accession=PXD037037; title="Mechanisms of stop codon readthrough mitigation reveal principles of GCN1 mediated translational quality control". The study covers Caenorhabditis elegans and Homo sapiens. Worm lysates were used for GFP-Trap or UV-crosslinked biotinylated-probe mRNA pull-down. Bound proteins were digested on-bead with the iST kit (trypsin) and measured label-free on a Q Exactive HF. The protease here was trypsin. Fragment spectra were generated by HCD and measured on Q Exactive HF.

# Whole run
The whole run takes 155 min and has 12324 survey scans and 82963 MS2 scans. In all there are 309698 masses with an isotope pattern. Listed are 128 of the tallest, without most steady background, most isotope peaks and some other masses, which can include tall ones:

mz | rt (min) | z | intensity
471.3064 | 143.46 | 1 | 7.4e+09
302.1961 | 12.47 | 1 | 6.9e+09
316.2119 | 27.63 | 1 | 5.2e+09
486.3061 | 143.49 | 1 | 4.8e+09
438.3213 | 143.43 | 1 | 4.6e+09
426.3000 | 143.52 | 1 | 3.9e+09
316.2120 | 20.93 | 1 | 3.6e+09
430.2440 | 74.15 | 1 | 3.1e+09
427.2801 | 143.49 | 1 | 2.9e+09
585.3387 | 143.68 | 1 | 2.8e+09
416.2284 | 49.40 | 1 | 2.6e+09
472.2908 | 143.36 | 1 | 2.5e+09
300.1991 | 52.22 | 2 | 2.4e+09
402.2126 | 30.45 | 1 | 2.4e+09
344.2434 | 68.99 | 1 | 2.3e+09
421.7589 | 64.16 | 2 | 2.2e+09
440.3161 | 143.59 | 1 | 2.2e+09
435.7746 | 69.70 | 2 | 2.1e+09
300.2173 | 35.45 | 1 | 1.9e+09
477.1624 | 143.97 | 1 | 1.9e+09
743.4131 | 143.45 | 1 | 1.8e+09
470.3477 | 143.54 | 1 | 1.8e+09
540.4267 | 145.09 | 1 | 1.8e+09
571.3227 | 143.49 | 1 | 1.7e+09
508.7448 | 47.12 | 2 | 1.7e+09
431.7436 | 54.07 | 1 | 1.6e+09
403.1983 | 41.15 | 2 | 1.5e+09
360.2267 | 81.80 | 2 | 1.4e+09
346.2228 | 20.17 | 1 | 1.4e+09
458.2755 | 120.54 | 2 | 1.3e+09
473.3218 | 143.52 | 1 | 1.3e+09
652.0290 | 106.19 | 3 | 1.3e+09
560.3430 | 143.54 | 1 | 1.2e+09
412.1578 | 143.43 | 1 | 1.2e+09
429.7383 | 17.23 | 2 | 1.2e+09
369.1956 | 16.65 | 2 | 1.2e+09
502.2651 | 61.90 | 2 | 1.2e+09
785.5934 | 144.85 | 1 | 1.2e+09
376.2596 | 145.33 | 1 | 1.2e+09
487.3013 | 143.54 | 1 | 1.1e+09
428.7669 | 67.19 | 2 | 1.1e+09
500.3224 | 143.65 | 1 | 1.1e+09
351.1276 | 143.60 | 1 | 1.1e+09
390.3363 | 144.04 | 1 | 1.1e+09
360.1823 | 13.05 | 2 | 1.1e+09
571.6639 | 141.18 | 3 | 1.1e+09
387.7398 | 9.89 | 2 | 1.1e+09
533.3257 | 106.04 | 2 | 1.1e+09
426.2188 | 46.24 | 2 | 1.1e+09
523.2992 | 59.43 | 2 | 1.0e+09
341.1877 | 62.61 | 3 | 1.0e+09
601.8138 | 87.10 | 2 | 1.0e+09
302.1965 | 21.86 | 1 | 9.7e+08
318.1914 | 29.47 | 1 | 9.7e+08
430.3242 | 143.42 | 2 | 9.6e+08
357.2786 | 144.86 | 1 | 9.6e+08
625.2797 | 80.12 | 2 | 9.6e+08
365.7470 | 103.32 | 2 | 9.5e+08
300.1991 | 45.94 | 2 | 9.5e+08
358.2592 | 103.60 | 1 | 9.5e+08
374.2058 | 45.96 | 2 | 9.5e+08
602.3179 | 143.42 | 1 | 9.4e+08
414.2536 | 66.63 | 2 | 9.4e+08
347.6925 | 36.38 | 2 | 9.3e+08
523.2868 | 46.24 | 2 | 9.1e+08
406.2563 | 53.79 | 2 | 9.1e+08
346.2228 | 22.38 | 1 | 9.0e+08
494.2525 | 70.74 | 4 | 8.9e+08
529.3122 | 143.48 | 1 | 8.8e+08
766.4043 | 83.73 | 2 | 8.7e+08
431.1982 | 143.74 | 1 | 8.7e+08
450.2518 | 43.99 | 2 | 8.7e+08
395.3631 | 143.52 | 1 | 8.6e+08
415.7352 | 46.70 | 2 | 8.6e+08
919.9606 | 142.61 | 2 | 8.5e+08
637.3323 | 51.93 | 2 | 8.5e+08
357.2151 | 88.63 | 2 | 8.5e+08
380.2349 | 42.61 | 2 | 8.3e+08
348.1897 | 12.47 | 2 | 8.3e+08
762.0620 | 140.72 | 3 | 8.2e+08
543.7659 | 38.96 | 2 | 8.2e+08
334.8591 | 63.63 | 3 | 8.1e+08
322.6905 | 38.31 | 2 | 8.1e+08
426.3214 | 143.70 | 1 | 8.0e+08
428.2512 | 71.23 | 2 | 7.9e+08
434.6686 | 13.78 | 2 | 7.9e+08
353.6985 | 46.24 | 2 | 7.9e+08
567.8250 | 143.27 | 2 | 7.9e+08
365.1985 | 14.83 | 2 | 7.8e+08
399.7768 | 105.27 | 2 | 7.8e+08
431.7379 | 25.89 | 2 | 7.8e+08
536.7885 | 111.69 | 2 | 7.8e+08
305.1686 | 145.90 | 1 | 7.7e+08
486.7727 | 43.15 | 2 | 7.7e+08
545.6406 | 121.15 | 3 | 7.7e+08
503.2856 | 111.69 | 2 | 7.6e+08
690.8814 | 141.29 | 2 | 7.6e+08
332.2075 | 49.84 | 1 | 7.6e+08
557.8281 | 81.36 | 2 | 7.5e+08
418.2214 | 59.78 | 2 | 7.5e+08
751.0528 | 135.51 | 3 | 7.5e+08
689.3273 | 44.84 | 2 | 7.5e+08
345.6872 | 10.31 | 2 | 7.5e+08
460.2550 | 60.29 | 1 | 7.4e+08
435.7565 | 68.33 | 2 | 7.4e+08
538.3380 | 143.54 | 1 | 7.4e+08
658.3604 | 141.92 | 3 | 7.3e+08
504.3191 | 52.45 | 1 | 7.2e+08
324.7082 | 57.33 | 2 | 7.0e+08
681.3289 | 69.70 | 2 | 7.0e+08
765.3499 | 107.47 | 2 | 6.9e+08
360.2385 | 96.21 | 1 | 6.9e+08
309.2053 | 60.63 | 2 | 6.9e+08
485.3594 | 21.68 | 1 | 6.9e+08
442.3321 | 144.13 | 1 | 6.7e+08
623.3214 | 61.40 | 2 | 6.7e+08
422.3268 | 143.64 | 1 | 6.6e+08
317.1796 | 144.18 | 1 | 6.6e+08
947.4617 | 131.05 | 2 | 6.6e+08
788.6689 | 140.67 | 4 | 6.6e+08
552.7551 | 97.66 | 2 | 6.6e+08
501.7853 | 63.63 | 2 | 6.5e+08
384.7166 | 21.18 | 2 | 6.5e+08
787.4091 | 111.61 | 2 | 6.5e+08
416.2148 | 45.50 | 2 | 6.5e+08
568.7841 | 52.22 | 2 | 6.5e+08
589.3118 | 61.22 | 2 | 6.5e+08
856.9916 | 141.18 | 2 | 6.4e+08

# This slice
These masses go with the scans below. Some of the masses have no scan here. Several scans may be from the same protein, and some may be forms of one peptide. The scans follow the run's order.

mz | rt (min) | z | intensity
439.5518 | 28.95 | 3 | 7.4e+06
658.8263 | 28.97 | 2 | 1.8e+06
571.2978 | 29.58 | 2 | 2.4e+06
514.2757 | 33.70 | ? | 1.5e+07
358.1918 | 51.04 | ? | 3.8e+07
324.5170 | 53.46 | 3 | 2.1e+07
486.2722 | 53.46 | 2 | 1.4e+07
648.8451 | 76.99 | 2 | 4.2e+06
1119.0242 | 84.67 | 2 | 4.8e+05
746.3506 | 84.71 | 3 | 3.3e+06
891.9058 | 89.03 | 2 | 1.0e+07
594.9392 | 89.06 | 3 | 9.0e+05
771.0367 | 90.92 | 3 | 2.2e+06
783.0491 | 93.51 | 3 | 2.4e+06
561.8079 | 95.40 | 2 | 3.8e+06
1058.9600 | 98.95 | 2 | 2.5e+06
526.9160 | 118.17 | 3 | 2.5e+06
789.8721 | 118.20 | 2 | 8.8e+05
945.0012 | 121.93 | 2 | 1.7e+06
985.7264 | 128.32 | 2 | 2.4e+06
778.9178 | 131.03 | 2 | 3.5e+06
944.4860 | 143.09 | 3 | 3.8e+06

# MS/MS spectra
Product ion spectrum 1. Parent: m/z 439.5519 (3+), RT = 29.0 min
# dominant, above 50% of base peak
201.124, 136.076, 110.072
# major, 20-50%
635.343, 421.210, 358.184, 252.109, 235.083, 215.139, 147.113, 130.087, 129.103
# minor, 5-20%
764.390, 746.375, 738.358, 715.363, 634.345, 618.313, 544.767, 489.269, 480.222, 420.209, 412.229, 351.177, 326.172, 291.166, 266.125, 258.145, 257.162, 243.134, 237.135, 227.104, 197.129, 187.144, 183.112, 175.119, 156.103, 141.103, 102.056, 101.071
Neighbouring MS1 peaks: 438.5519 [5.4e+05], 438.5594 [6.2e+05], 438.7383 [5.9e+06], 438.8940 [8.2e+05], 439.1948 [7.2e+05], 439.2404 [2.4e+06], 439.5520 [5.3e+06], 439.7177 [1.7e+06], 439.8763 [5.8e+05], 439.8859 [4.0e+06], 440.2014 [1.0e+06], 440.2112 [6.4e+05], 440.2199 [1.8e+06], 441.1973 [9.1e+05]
Leading candidate: DINHVYYHQK
Certainty: 99%
Competing matches: -
Ions assigned: 101.071 is imm(Q), 110.072 is imm(H), 129.103 is y1-H2O, 130.087 is y1-NH3, 136.076 is imm(Y), 147.113 is y1, 201.124 is a2, 237.135 is int HV, 252.109 is int NH, 257.162 is y2-H2O, 258.145 is y2-NH3, 266.125 is int HQ, 351.177 is int NHV, 412.229 is y3, 480.222 is b4, 544.767 is y8++, 738.358 is y5

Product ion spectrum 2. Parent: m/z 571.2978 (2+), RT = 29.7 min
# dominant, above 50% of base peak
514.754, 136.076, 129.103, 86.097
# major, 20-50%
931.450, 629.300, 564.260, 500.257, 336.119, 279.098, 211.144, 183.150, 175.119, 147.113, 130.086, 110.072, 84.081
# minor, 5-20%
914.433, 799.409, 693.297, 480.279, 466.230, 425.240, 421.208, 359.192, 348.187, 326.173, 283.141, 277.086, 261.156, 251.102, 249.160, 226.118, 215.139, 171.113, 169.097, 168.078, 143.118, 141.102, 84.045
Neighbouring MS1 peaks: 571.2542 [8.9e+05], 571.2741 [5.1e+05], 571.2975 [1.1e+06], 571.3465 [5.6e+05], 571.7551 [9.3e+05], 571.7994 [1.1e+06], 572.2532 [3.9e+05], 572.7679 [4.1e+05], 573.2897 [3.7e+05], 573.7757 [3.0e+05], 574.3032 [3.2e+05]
Leading candidate: IPPANSVDSNK
Certainty: 99%
Competing matches: -
Ions assigned: 84.081 is imm(K-NH3), 86.097 is imm(L/I), 129.103 is y1-H2O, 130.086 is y1-NH3, 147.113 is y1, 183.150 is a2, 211.144 is b2, 261.156 is y2, 283.141 is int PAN, 348.187 is y3, 466.230 is y9++, 514.754 is y10++, 931.450 is y9

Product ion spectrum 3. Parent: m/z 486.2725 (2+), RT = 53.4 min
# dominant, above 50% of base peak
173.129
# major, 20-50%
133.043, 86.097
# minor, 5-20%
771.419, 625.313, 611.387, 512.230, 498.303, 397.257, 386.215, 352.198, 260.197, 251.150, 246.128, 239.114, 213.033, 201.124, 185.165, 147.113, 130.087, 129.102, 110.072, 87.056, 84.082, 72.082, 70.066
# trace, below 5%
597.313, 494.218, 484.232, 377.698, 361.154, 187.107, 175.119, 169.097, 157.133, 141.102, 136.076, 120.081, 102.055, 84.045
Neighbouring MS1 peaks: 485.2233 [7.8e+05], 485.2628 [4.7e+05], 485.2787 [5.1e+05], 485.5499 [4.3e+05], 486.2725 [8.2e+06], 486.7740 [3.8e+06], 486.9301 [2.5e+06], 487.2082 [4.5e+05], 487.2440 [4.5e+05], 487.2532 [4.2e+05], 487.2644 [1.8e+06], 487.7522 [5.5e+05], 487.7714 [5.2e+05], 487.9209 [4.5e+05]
Leading candidate: SLC(cam)ITHLK
Certainty: 99%
Competing matches: -
Ions assigned: 84.082 is imm(K-NH3), 86.097 is imm(L/I), 110.072 is imm(H), 129.102 is y1-H2O, 130.087 is y1-NH3, 133.043 is imm(C(cam)), 147.113 is y1, 173.129 is a2, 201.124 is b2, 239.114 is int TH, 251.150 is int HL, 260.197 is y2, 352.198 is int ITH, 361.154 is b3, 377.698 is y6-NH3++, 386.215 is y6++, 397.257 is y3, 498.303 is y4, 512.230 is int C(cam)ITH, 611.387 is y5, 771.419 is y6

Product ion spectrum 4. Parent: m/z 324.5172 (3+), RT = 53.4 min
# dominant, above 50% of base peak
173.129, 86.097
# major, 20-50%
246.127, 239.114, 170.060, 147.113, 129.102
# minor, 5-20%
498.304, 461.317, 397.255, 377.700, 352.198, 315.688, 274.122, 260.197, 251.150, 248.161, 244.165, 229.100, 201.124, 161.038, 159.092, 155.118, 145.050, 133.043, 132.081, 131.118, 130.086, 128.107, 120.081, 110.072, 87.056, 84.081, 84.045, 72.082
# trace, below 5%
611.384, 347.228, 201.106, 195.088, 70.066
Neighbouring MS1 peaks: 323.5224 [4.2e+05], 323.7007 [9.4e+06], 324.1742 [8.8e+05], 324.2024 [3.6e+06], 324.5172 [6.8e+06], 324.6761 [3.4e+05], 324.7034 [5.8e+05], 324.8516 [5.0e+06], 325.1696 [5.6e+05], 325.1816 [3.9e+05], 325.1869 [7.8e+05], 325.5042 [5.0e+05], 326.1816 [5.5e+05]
The same neutral mass as scan 3, at another charge and at about the same time. Shared peaks include scan 3's b2, y1, y2, y3, y4 and y5.
Leading candidate: SLC(cam)ITHLK
Certainty: 99%
Competing matches: -
Ions assigned: 84.081 is imm(K-NH3), 86.097 is imm(L/I), 110.072 is imm(H), 129.102 is y1-H2O, 130.086 is y1-NH3, 133.043 is imm(C(cam)), 147.113 is y1, 173.129 is a2, 201.124 is b2, 239.114 is int TH, 246.127 is int LC(cam)-CO, 251.150 is int HL, 260.197 is y2, 274.122 is int LC(cam), 352.198 is int ITH, 377.700 is y6-NH3++, 397.255 is y3, 498.304 is y4, 611.384 is y5

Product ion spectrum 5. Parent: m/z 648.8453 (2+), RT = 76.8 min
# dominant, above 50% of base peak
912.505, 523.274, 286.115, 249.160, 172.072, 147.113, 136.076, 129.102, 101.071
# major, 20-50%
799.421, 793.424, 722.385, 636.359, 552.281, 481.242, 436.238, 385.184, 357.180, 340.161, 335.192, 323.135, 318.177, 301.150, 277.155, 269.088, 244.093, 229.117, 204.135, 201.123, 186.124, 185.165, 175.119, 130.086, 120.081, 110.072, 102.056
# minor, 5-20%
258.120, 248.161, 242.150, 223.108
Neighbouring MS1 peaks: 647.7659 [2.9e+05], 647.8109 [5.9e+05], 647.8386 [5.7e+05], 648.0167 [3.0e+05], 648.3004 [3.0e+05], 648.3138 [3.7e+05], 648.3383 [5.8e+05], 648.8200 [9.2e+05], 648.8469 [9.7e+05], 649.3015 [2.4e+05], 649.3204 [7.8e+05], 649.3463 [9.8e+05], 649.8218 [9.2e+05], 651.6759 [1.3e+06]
Leading candidate: GNNVLYISTSTK
Certainty: 99%
Competing matches: -
Ions assigned: 129.102 is y1-H2O, 130.086 is y1-NH3, 136.076 is imm(Y), 147.113 is y1, 172.072 is b2, 201.123 is int IS, 248.161 is y2, 249.160 is int LY-CO, 258.120 is a3, 269.088 is b3-NH3, 277.155 is int LY, 286.115 is b3, 335.192 is y3, 385.184 is b4, 436.238 is y4, 481.242 is b5-NH3, 523.274 is y5, 636.359 is y6, 799.421 is y7, 912.505 is y8

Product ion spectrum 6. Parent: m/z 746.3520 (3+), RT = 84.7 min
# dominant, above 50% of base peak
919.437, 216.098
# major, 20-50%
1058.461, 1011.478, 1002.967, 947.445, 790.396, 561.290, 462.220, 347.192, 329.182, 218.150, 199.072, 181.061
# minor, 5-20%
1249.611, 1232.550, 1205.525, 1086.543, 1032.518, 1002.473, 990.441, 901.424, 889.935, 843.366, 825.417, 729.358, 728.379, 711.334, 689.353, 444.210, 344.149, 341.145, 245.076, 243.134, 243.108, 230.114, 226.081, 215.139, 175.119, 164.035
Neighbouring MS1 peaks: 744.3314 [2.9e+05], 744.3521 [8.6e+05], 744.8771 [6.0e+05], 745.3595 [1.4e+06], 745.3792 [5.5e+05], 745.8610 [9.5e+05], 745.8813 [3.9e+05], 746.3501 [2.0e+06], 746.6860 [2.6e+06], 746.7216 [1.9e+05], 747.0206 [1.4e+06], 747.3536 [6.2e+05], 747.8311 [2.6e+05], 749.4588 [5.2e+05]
Leading candidate: SQQDEERANFLETQVDEAK
Certainty: 99%
Competing matches: -
Ions assigned: 199.072 is b2-NH3, 215.139 is int LE-CO, 216.098 is b2, 218.150 is y2, 230.114 is int TQ, 243.134 is int LE, 245.076 is int DE, 329.182 is y3-H2O, 347.192 is y3, 444.210 is y4-H2O, 462.220 is y4, 561.290 is y5, 689.353 is y6, 790.396 is y7, 825.417 is y14++, 889.935 is y15++, 901.424 is y8-H2O, 919.437 is y8, 947.445 is y16++, 1002.473 is y17-H2O++, 1002.967 is y17-NH3++, 1011.478 is y17++, 1032.518 is y9, 1058.461 is b9, 1205.525 is b10

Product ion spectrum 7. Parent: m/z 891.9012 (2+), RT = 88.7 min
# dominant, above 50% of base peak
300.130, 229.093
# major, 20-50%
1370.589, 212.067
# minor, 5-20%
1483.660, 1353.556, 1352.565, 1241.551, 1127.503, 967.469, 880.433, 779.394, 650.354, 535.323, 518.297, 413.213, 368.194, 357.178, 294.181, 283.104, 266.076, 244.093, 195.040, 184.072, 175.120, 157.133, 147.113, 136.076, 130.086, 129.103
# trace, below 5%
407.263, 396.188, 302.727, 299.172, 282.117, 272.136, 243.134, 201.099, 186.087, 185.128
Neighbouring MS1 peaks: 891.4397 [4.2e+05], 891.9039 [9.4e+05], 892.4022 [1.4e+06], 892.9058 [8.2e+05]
Leading candidate: NNAIENC(cam)STEDQLFK
Certainty: 99%
Competing matches: -
Ions assigned: 129.103 is y1-H2O, 130.086 is y1-NH3, 147.113 is y1, 157.133 is int AI-CO, 185.128 is int AI, 186.087 is int NA, 201.099 is a2, 212.067 is b2-NH3, 229.093 is b2, 243.134 is int IE, 244.093 is int EN, 272.136 is a3, 282.117 is b3-H2O, 283.104 is b3-NH3, 294.181 is y2, 299.172 is int NAI, 300.130 is b3, 357.178 is int IEN, 396.188 is b4-NH3, 407.263 is y3, 413.213 is b4, 518.297 is y4-NH3, 535.323 is y4, 650.354 is y5, 779.394 is y6, 880.433 is y7, 967.469 is y8, 1127.503 is y9, 1241.551 is y10, 1352.565 is y11-H2O, 1353.556 is y11-NH3, 1370.589 is y11, 1483.660 is y12

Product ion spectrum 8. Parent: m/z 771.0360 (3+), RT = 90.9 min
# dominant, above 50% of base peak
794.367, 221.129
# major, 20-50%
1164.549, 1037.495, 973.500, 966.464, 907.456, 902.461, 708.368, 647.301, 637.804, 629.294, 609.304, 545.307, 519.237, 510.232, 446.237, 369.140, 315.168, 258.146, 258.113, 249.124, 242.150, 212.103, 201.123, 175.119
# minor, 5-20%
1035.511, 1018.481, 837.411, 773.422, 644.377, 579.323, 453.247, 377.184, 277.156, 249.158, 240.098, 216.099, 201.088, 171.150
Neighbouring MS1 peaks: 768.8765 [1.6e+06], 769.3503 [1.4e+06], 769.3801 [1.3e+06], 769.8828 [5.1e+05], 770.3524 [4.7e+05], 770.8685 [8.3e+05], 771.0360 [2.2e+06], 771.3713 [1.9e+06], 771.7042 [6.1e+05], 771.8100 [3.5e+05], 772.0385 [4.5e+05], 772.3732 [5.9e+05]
Leading candidate: LQQTIAETNQM(ox)AEEVVSTM(ox)R
Certainty: 90%
Competing matches: -
Ions assigned: 175.119 is y1, 212.103 is y3++, 242.150 is b2, 446.237 is y4-CH4SO, 453.247 is b4-H2O, 510.232 is y4, 545.307 is y5-CH4SO, 609.304 is y5, 644.377 is y6-CH4SO, 708.368 is y6, 837.411 is y7, 902.461 is y8-CH4SO, 966.464 is y8, 973.500 is y9-CH4SO, 1037.495 is y9

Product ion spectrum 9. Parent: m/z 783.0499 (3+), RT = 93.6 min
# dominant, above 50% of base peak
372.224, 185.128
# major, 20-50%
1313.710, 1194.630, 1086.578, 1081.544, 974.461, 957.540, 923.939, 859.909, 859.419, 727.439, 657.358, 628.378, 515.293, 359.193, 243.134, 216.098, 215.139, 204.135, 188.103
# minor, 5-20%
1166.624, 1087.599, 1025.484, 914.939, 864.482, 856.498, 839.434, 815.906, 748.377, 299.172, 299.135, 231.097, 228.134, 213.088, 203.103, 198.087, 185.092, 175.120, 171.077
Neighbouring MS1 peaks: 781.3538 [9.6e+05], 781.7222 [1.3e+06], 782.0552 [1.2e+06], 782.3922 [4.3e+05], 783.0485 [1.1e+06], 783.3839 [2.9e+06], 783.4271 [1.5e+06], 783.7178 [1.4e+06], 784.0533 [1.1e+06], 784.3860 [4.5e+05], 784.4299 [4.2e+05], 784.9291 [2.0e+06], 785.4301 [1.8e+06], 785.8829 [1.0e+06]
Leading candidate: ALNTTESSDDGGLETEVLRPDK
Certainty: 99%
Competing matches: -
Ions assigned: 185.092 is int PD-CO, 185.128 is b2, 188.103 is int NT-CO, 198.087 is int NT-H2O, 203.103 is int TT, 213.088 is int PD, 215.139 is int LE-CO, 216.098 is int NT, 228.134 is int LN, 231.097 is int TE, 243.134 is int LE, 299.172 is b3, 359.193 is y3, 515.293 is y4, 628.378 is y5, 657.358 is y12++, 727.439 is y6, 815.906 is y15++, 856.498 is y7, 859.419 is y16++, 914.939 is y17-H2O++, 923.939 is y17++, 957.540 is y8, 974.461 is y18++, 1086.578 is y9, 1313.710 is y12

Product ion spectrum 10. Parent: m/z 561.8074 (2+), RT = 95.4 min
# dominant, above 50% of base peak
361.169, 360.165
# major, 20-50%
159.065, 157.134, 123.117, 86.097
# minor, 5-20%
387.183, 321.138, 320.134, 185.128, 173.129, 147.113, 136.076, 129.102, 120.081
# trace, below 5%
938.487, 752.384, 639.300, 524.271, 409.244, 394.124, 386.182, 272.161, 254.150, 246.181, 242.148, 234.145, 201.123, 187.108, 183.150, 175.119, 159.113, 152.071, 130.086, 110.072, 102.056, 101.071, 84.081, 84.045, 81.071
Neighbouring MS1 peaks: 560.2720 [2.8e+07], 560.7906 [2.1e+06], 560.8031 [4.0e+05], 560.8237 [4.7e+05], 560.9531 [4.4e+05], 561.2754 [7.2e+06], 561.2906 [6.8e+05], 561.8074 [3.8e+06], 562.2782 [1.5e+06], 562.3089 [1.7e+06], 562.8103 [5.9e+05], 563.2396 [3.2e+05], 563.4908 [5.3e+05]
Leading candidate: AISVLN(deam)DYVK
Certainty: 99%
Competing matches: -
Ions assigned: 84.081 is imm(K-NH3), 86.097 is imm(L/I), 129.102 is y1-H2O, 130.086 is y1-NH3, 136.076 is imm(Y), 147.113 is y1, 157.134 is a2, 185.128 is b2, 246.181 is y2, 254.150 is b3-H2O, 272.161 is b3, 394.124 is int N(deam)DY, 409.244 is y3, 524.271 is y4, 639.300 is y5, 752.384 is y6, 938.487 is y8

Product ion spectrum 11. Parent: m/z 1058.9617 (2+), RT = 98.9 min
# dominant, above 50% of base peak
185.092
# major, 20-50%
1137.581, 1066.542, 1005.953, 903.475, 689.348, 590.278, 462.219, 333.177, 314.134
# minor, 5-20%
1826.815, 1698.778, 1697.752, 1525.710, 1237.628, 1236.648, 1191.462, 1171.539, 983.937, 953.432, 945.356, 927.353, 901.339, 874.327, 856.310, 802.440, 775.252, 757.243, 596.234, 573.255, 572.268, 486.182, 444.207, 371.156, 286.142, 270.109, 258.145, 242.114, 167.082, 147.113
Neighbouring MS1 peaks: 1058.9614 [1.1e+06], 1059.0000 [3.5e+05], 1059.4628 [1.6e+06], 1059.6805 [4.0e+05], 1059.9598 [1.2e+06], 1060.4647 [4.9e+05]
Leading candidate: unidentified

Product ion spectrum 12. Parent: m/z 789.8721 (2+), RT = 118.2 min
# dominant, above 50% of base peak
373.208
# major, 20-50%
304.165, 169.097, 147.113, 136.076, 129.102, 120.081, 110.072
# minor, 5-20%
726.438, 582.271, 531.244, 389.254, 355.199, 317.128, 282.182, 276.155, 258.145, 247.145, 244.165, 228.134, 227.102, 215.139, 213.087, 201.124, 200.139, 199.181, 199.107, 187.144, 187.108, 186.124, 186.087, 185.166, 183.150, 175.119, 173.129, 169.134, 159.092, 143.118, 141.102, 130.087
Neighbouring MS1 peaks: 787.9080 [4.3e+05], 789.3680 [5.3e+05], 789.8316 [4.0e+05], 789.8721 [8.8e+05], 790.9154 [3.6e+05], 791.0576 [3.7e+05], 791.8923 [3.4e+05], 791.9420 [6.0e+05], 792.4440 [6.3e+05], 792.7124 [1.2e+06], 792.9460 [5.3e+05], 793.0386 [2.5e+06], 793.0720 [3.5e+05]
Leading candidate: MANVHDFVM(ox)ELEK
Certainty: 90%
Competing matches: -
Ions assigned: 110.072 is imm(H), 120.081 is imm(F), 129.102 is y1-H2O, 130.087 is y1-NH3, 147.113 is y1, 258.145 is y2-H2O, 276.155 is y2, 317.128 is b3, 582.271 is y9++

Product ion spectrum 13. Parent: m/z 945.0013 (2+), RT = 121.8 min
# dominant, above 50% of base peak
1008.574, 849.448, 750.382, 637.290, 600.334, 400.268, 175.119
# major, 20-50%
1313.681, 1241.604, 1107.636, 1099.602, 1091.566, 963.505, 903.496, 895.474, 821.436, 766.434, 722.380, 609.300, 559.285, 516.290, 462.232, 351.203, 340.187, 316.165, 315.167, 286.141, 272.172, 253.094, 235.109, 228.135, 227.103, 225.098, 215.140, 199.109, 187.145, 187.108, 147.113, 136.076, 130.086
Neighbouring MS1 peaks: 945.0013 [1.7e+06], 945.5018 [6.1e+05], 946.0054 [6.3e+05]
Leading candidate: FSVQLDVSHFKPENLK picked at isotope +1
Certainty: 80%
Competing matches: -
Ions assigned: 130.086 is y1-NH3, 147.113 is y1, 235.109 is b2, 316.165 is b3-H2O, 462.232 is b4, 600.334 is y5, 1099.602 is y9, 1313.681 is y11

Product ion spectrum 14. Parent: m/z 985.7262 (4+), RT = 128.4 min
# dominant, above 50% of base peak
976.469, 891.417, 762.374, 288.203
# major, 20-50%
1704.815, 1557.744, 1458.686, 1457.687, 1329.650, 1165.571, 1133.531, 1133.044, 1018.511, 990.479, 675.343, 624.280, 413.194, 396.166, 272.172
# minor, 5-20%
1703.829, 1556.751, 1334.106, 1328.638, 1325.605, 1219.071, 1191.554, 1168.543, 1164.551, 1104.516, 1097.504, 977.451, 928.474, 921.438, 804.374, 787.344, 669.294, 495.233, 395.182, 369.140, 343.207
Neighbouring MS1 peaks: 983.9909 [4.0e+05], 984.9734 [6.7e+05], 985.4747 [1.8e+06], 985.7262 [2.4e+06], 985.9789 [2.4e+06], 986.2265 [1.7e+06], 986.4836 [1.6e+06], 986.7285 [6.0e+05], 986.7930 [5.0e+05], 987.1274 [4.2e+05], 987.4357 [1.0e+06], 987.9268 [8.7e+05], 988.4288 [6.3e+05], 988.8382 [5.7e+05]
Leading candidate: LLNTTAENAGTSVTETAAETVRDTETASNVESGSSTAPR picked at isotope +1
Certainty: 90%
Competing matches: -
Ions assigned: 272.172 is y2, 343.207 is y3, 675.343 is y7, 762.374 is y8, 891.417 is y9, 928.474 is b9, 990.479 is y10, 1097.504 is y21++, 1104.516 is y11, 1133.044 is y22++, 1164.551 is b23-H2O++, 1168.543 is y23++, 1191.554 is y12, 1219.071 is y24++, 1325.605 is y26-NH3++, 1334.106 is y26++, 1704.815 is b34++

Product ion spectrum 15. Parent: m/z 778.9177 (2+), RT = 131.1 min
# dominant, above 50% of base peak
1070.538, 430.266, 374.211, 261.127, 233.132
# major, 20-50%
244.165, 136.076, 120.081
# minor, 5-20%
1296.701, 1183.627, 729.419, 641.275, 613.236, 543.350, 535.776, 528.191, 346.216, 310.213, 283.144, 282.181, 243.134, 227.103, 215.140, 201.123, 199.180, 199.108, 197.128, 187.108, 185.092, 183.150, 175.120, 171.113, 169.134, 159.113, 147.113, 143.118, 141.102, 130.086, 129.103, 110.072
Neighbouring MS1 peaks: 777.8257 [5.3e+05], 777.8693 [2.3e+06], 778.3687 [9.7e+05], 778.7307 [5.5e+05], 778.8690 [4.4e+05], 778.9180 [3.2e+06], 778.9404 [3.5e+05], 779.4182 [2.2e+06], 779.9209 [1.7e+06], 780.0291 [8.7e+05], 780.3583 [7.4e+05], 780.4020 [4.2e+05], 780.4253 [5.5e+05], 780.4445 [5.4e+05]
Leading candidate: M(ox)ILLPEDADLPSVK
Certainty: 99%
Competing matches: -
Ions assigned: 129.103 is y1-H2O, 130.086 is y1-NH3, 147.113 is y1, 159.113 is int SV-CO, 185.092 is int PS, 187.108 is int SV, 197.128 is b2-CH4SO, 199.108 is int PE-CO, 227.103 is int PE, 233.132 is a2, 261.127 is b2, 310.213 is b3-CH4SO, 346.216 is a3, 374.211 is b3, 430.266 is y4, 528.191 is int PEDAD, 535.776 is y10++, 543.350 is y5, 641.275 is int PEDADL, 729.419 is y7, 1070.538 is y10, 1183.627 is y11, 1296.701 is y12

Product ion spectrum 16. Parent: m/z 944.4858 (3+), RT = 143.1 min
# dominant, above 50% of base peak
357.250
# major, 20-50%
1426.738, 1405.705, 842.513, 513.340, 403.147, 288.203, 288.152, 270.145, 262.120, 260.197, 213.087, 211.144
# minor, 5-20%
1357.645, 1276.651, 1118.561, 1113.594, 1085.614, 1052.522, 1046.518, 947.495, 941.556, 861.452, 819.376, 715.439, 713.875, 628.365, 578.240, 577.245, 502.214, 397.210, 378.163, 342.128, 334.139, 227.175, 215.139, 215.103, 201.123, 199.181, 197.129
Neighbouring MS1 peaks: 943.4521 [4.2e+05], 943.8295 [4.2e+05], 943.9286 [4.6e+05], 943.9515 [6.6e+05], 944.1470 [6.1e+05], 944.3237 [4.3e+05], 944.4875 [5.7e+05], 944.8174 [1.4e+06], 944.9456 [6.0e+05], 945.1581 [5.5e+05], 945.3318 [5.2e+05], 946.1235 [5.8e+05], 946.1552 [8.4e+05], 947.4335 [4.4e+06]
Leading candidate: SSIVSLIEHFYEPDEGSVTLDGVPIK
Certainty: 90%
Competing matches: -
Ions assigned: 197.129 is int VP, 199.181 is int LI-CO, 201.123 is int SI, 211.144 is int PI, 213.087 is int PD, 215.139 is int TL, 227.175 is int LI, 260.197 is y2, 270.145 is b3-H2O, 288.152 is b3, 342.128 is int EPD, 357.250 is y3, 513.340 is y5, 628.365 is y6, 713.875 is y14++, 842.513 is y8, 941.556 is y9, 1085.614 is y11, 1113.594 is b10, 1276.651 is b11, 1405.705 is b12, 1426.738 is y14

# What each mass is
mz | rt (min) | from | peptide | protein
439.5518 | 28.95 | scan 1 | DINHVYYHQK | haf-2
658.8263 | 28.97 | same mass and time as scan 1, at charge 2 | DINHVYYHQK | haf-2
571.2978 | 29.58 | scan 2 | IPPANSVDSNK | DUF19 domain-containing protein (Q20790)
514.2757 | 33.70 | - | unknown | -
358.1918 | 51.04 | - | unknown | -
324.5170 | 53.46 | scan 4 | SLC(cam)ITHLK | DUF19 domain-containing protein (Q20790)
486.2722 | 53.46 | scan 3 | SLC(cam)ITHLK | DUF19 domain-containing protein (Q20790)
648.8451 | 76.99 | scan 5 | GNNVLYISTSTK | lsm-6
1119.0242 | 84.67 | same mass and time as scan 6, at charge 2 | SQQDEERANFLETQVDEAK | lev-11
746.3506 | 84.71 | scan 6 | SQQDEERANFLETQVDEAK | lev-11
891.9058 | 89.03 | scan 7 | NNAIENC(cam)STEDQLFK | DUF19 domain-containing protein (Q20790)
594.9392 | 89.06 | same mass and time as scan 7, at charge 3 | NNAIENC(cam)STEDQLFK | DUF19 domain-containing protein (Q20790)
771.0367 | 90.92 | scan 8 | LQQTIAETNQM(ox)AEEVVSTM(ox)R | haf-2
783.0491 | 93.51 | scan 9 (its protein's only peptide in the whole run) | ALNTTESSDDGGLETEVLRPDK | Transmembrane protein 144 homolog (O01810) (rests on one peptide)
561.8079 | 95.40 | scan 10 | AISVLN(deam)DYVK | DUF19 domain-containing protein (Q20790)
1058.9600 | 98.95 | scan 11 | unknown | -
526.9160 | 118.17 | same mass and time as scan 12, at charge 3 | MANVHDFVM(ox)ELEK | haf-2
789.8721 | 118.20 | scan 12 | MANVHDFVM(ox)ELEK | haf-2
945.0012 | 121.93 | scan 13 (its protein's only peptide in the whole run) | FSVQLDVSHFKPENLK picked at isotope +1 (uncertain) | hsp-16.41, if the peptide is right (rests on one peptide)
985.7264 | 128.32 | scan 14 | LLNTTAENAGTSVTETAAETVRDTETASNVESGSSTAPR picked at isotope +1 | haf-2
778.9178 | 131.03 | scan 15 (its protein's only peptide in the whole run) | M(ox)ILLPEDADLPSVK | hsp-16.41 (rests on one peptide)
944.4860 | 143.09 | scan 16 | SSIVSLIEHFYEPDEGSVTLDGVPIK | haf-2

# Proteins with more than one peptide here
- Scans 1, 8, 12, 14 and 16: 5 peptides of ABC-type antigen peptide transporter (haf-2, O02086). These scans cover residues 152-190, 380-399, 568-603 and 640-652 of its 773 residues.
- Scans 2, 3, 4, 7 and 10: 4 peptides of DUF19 domain-containing protein (CELE_F54F7.3, Q20790). These scans cover residues 29-47, 126-140 and 150-159 of its 189 residues.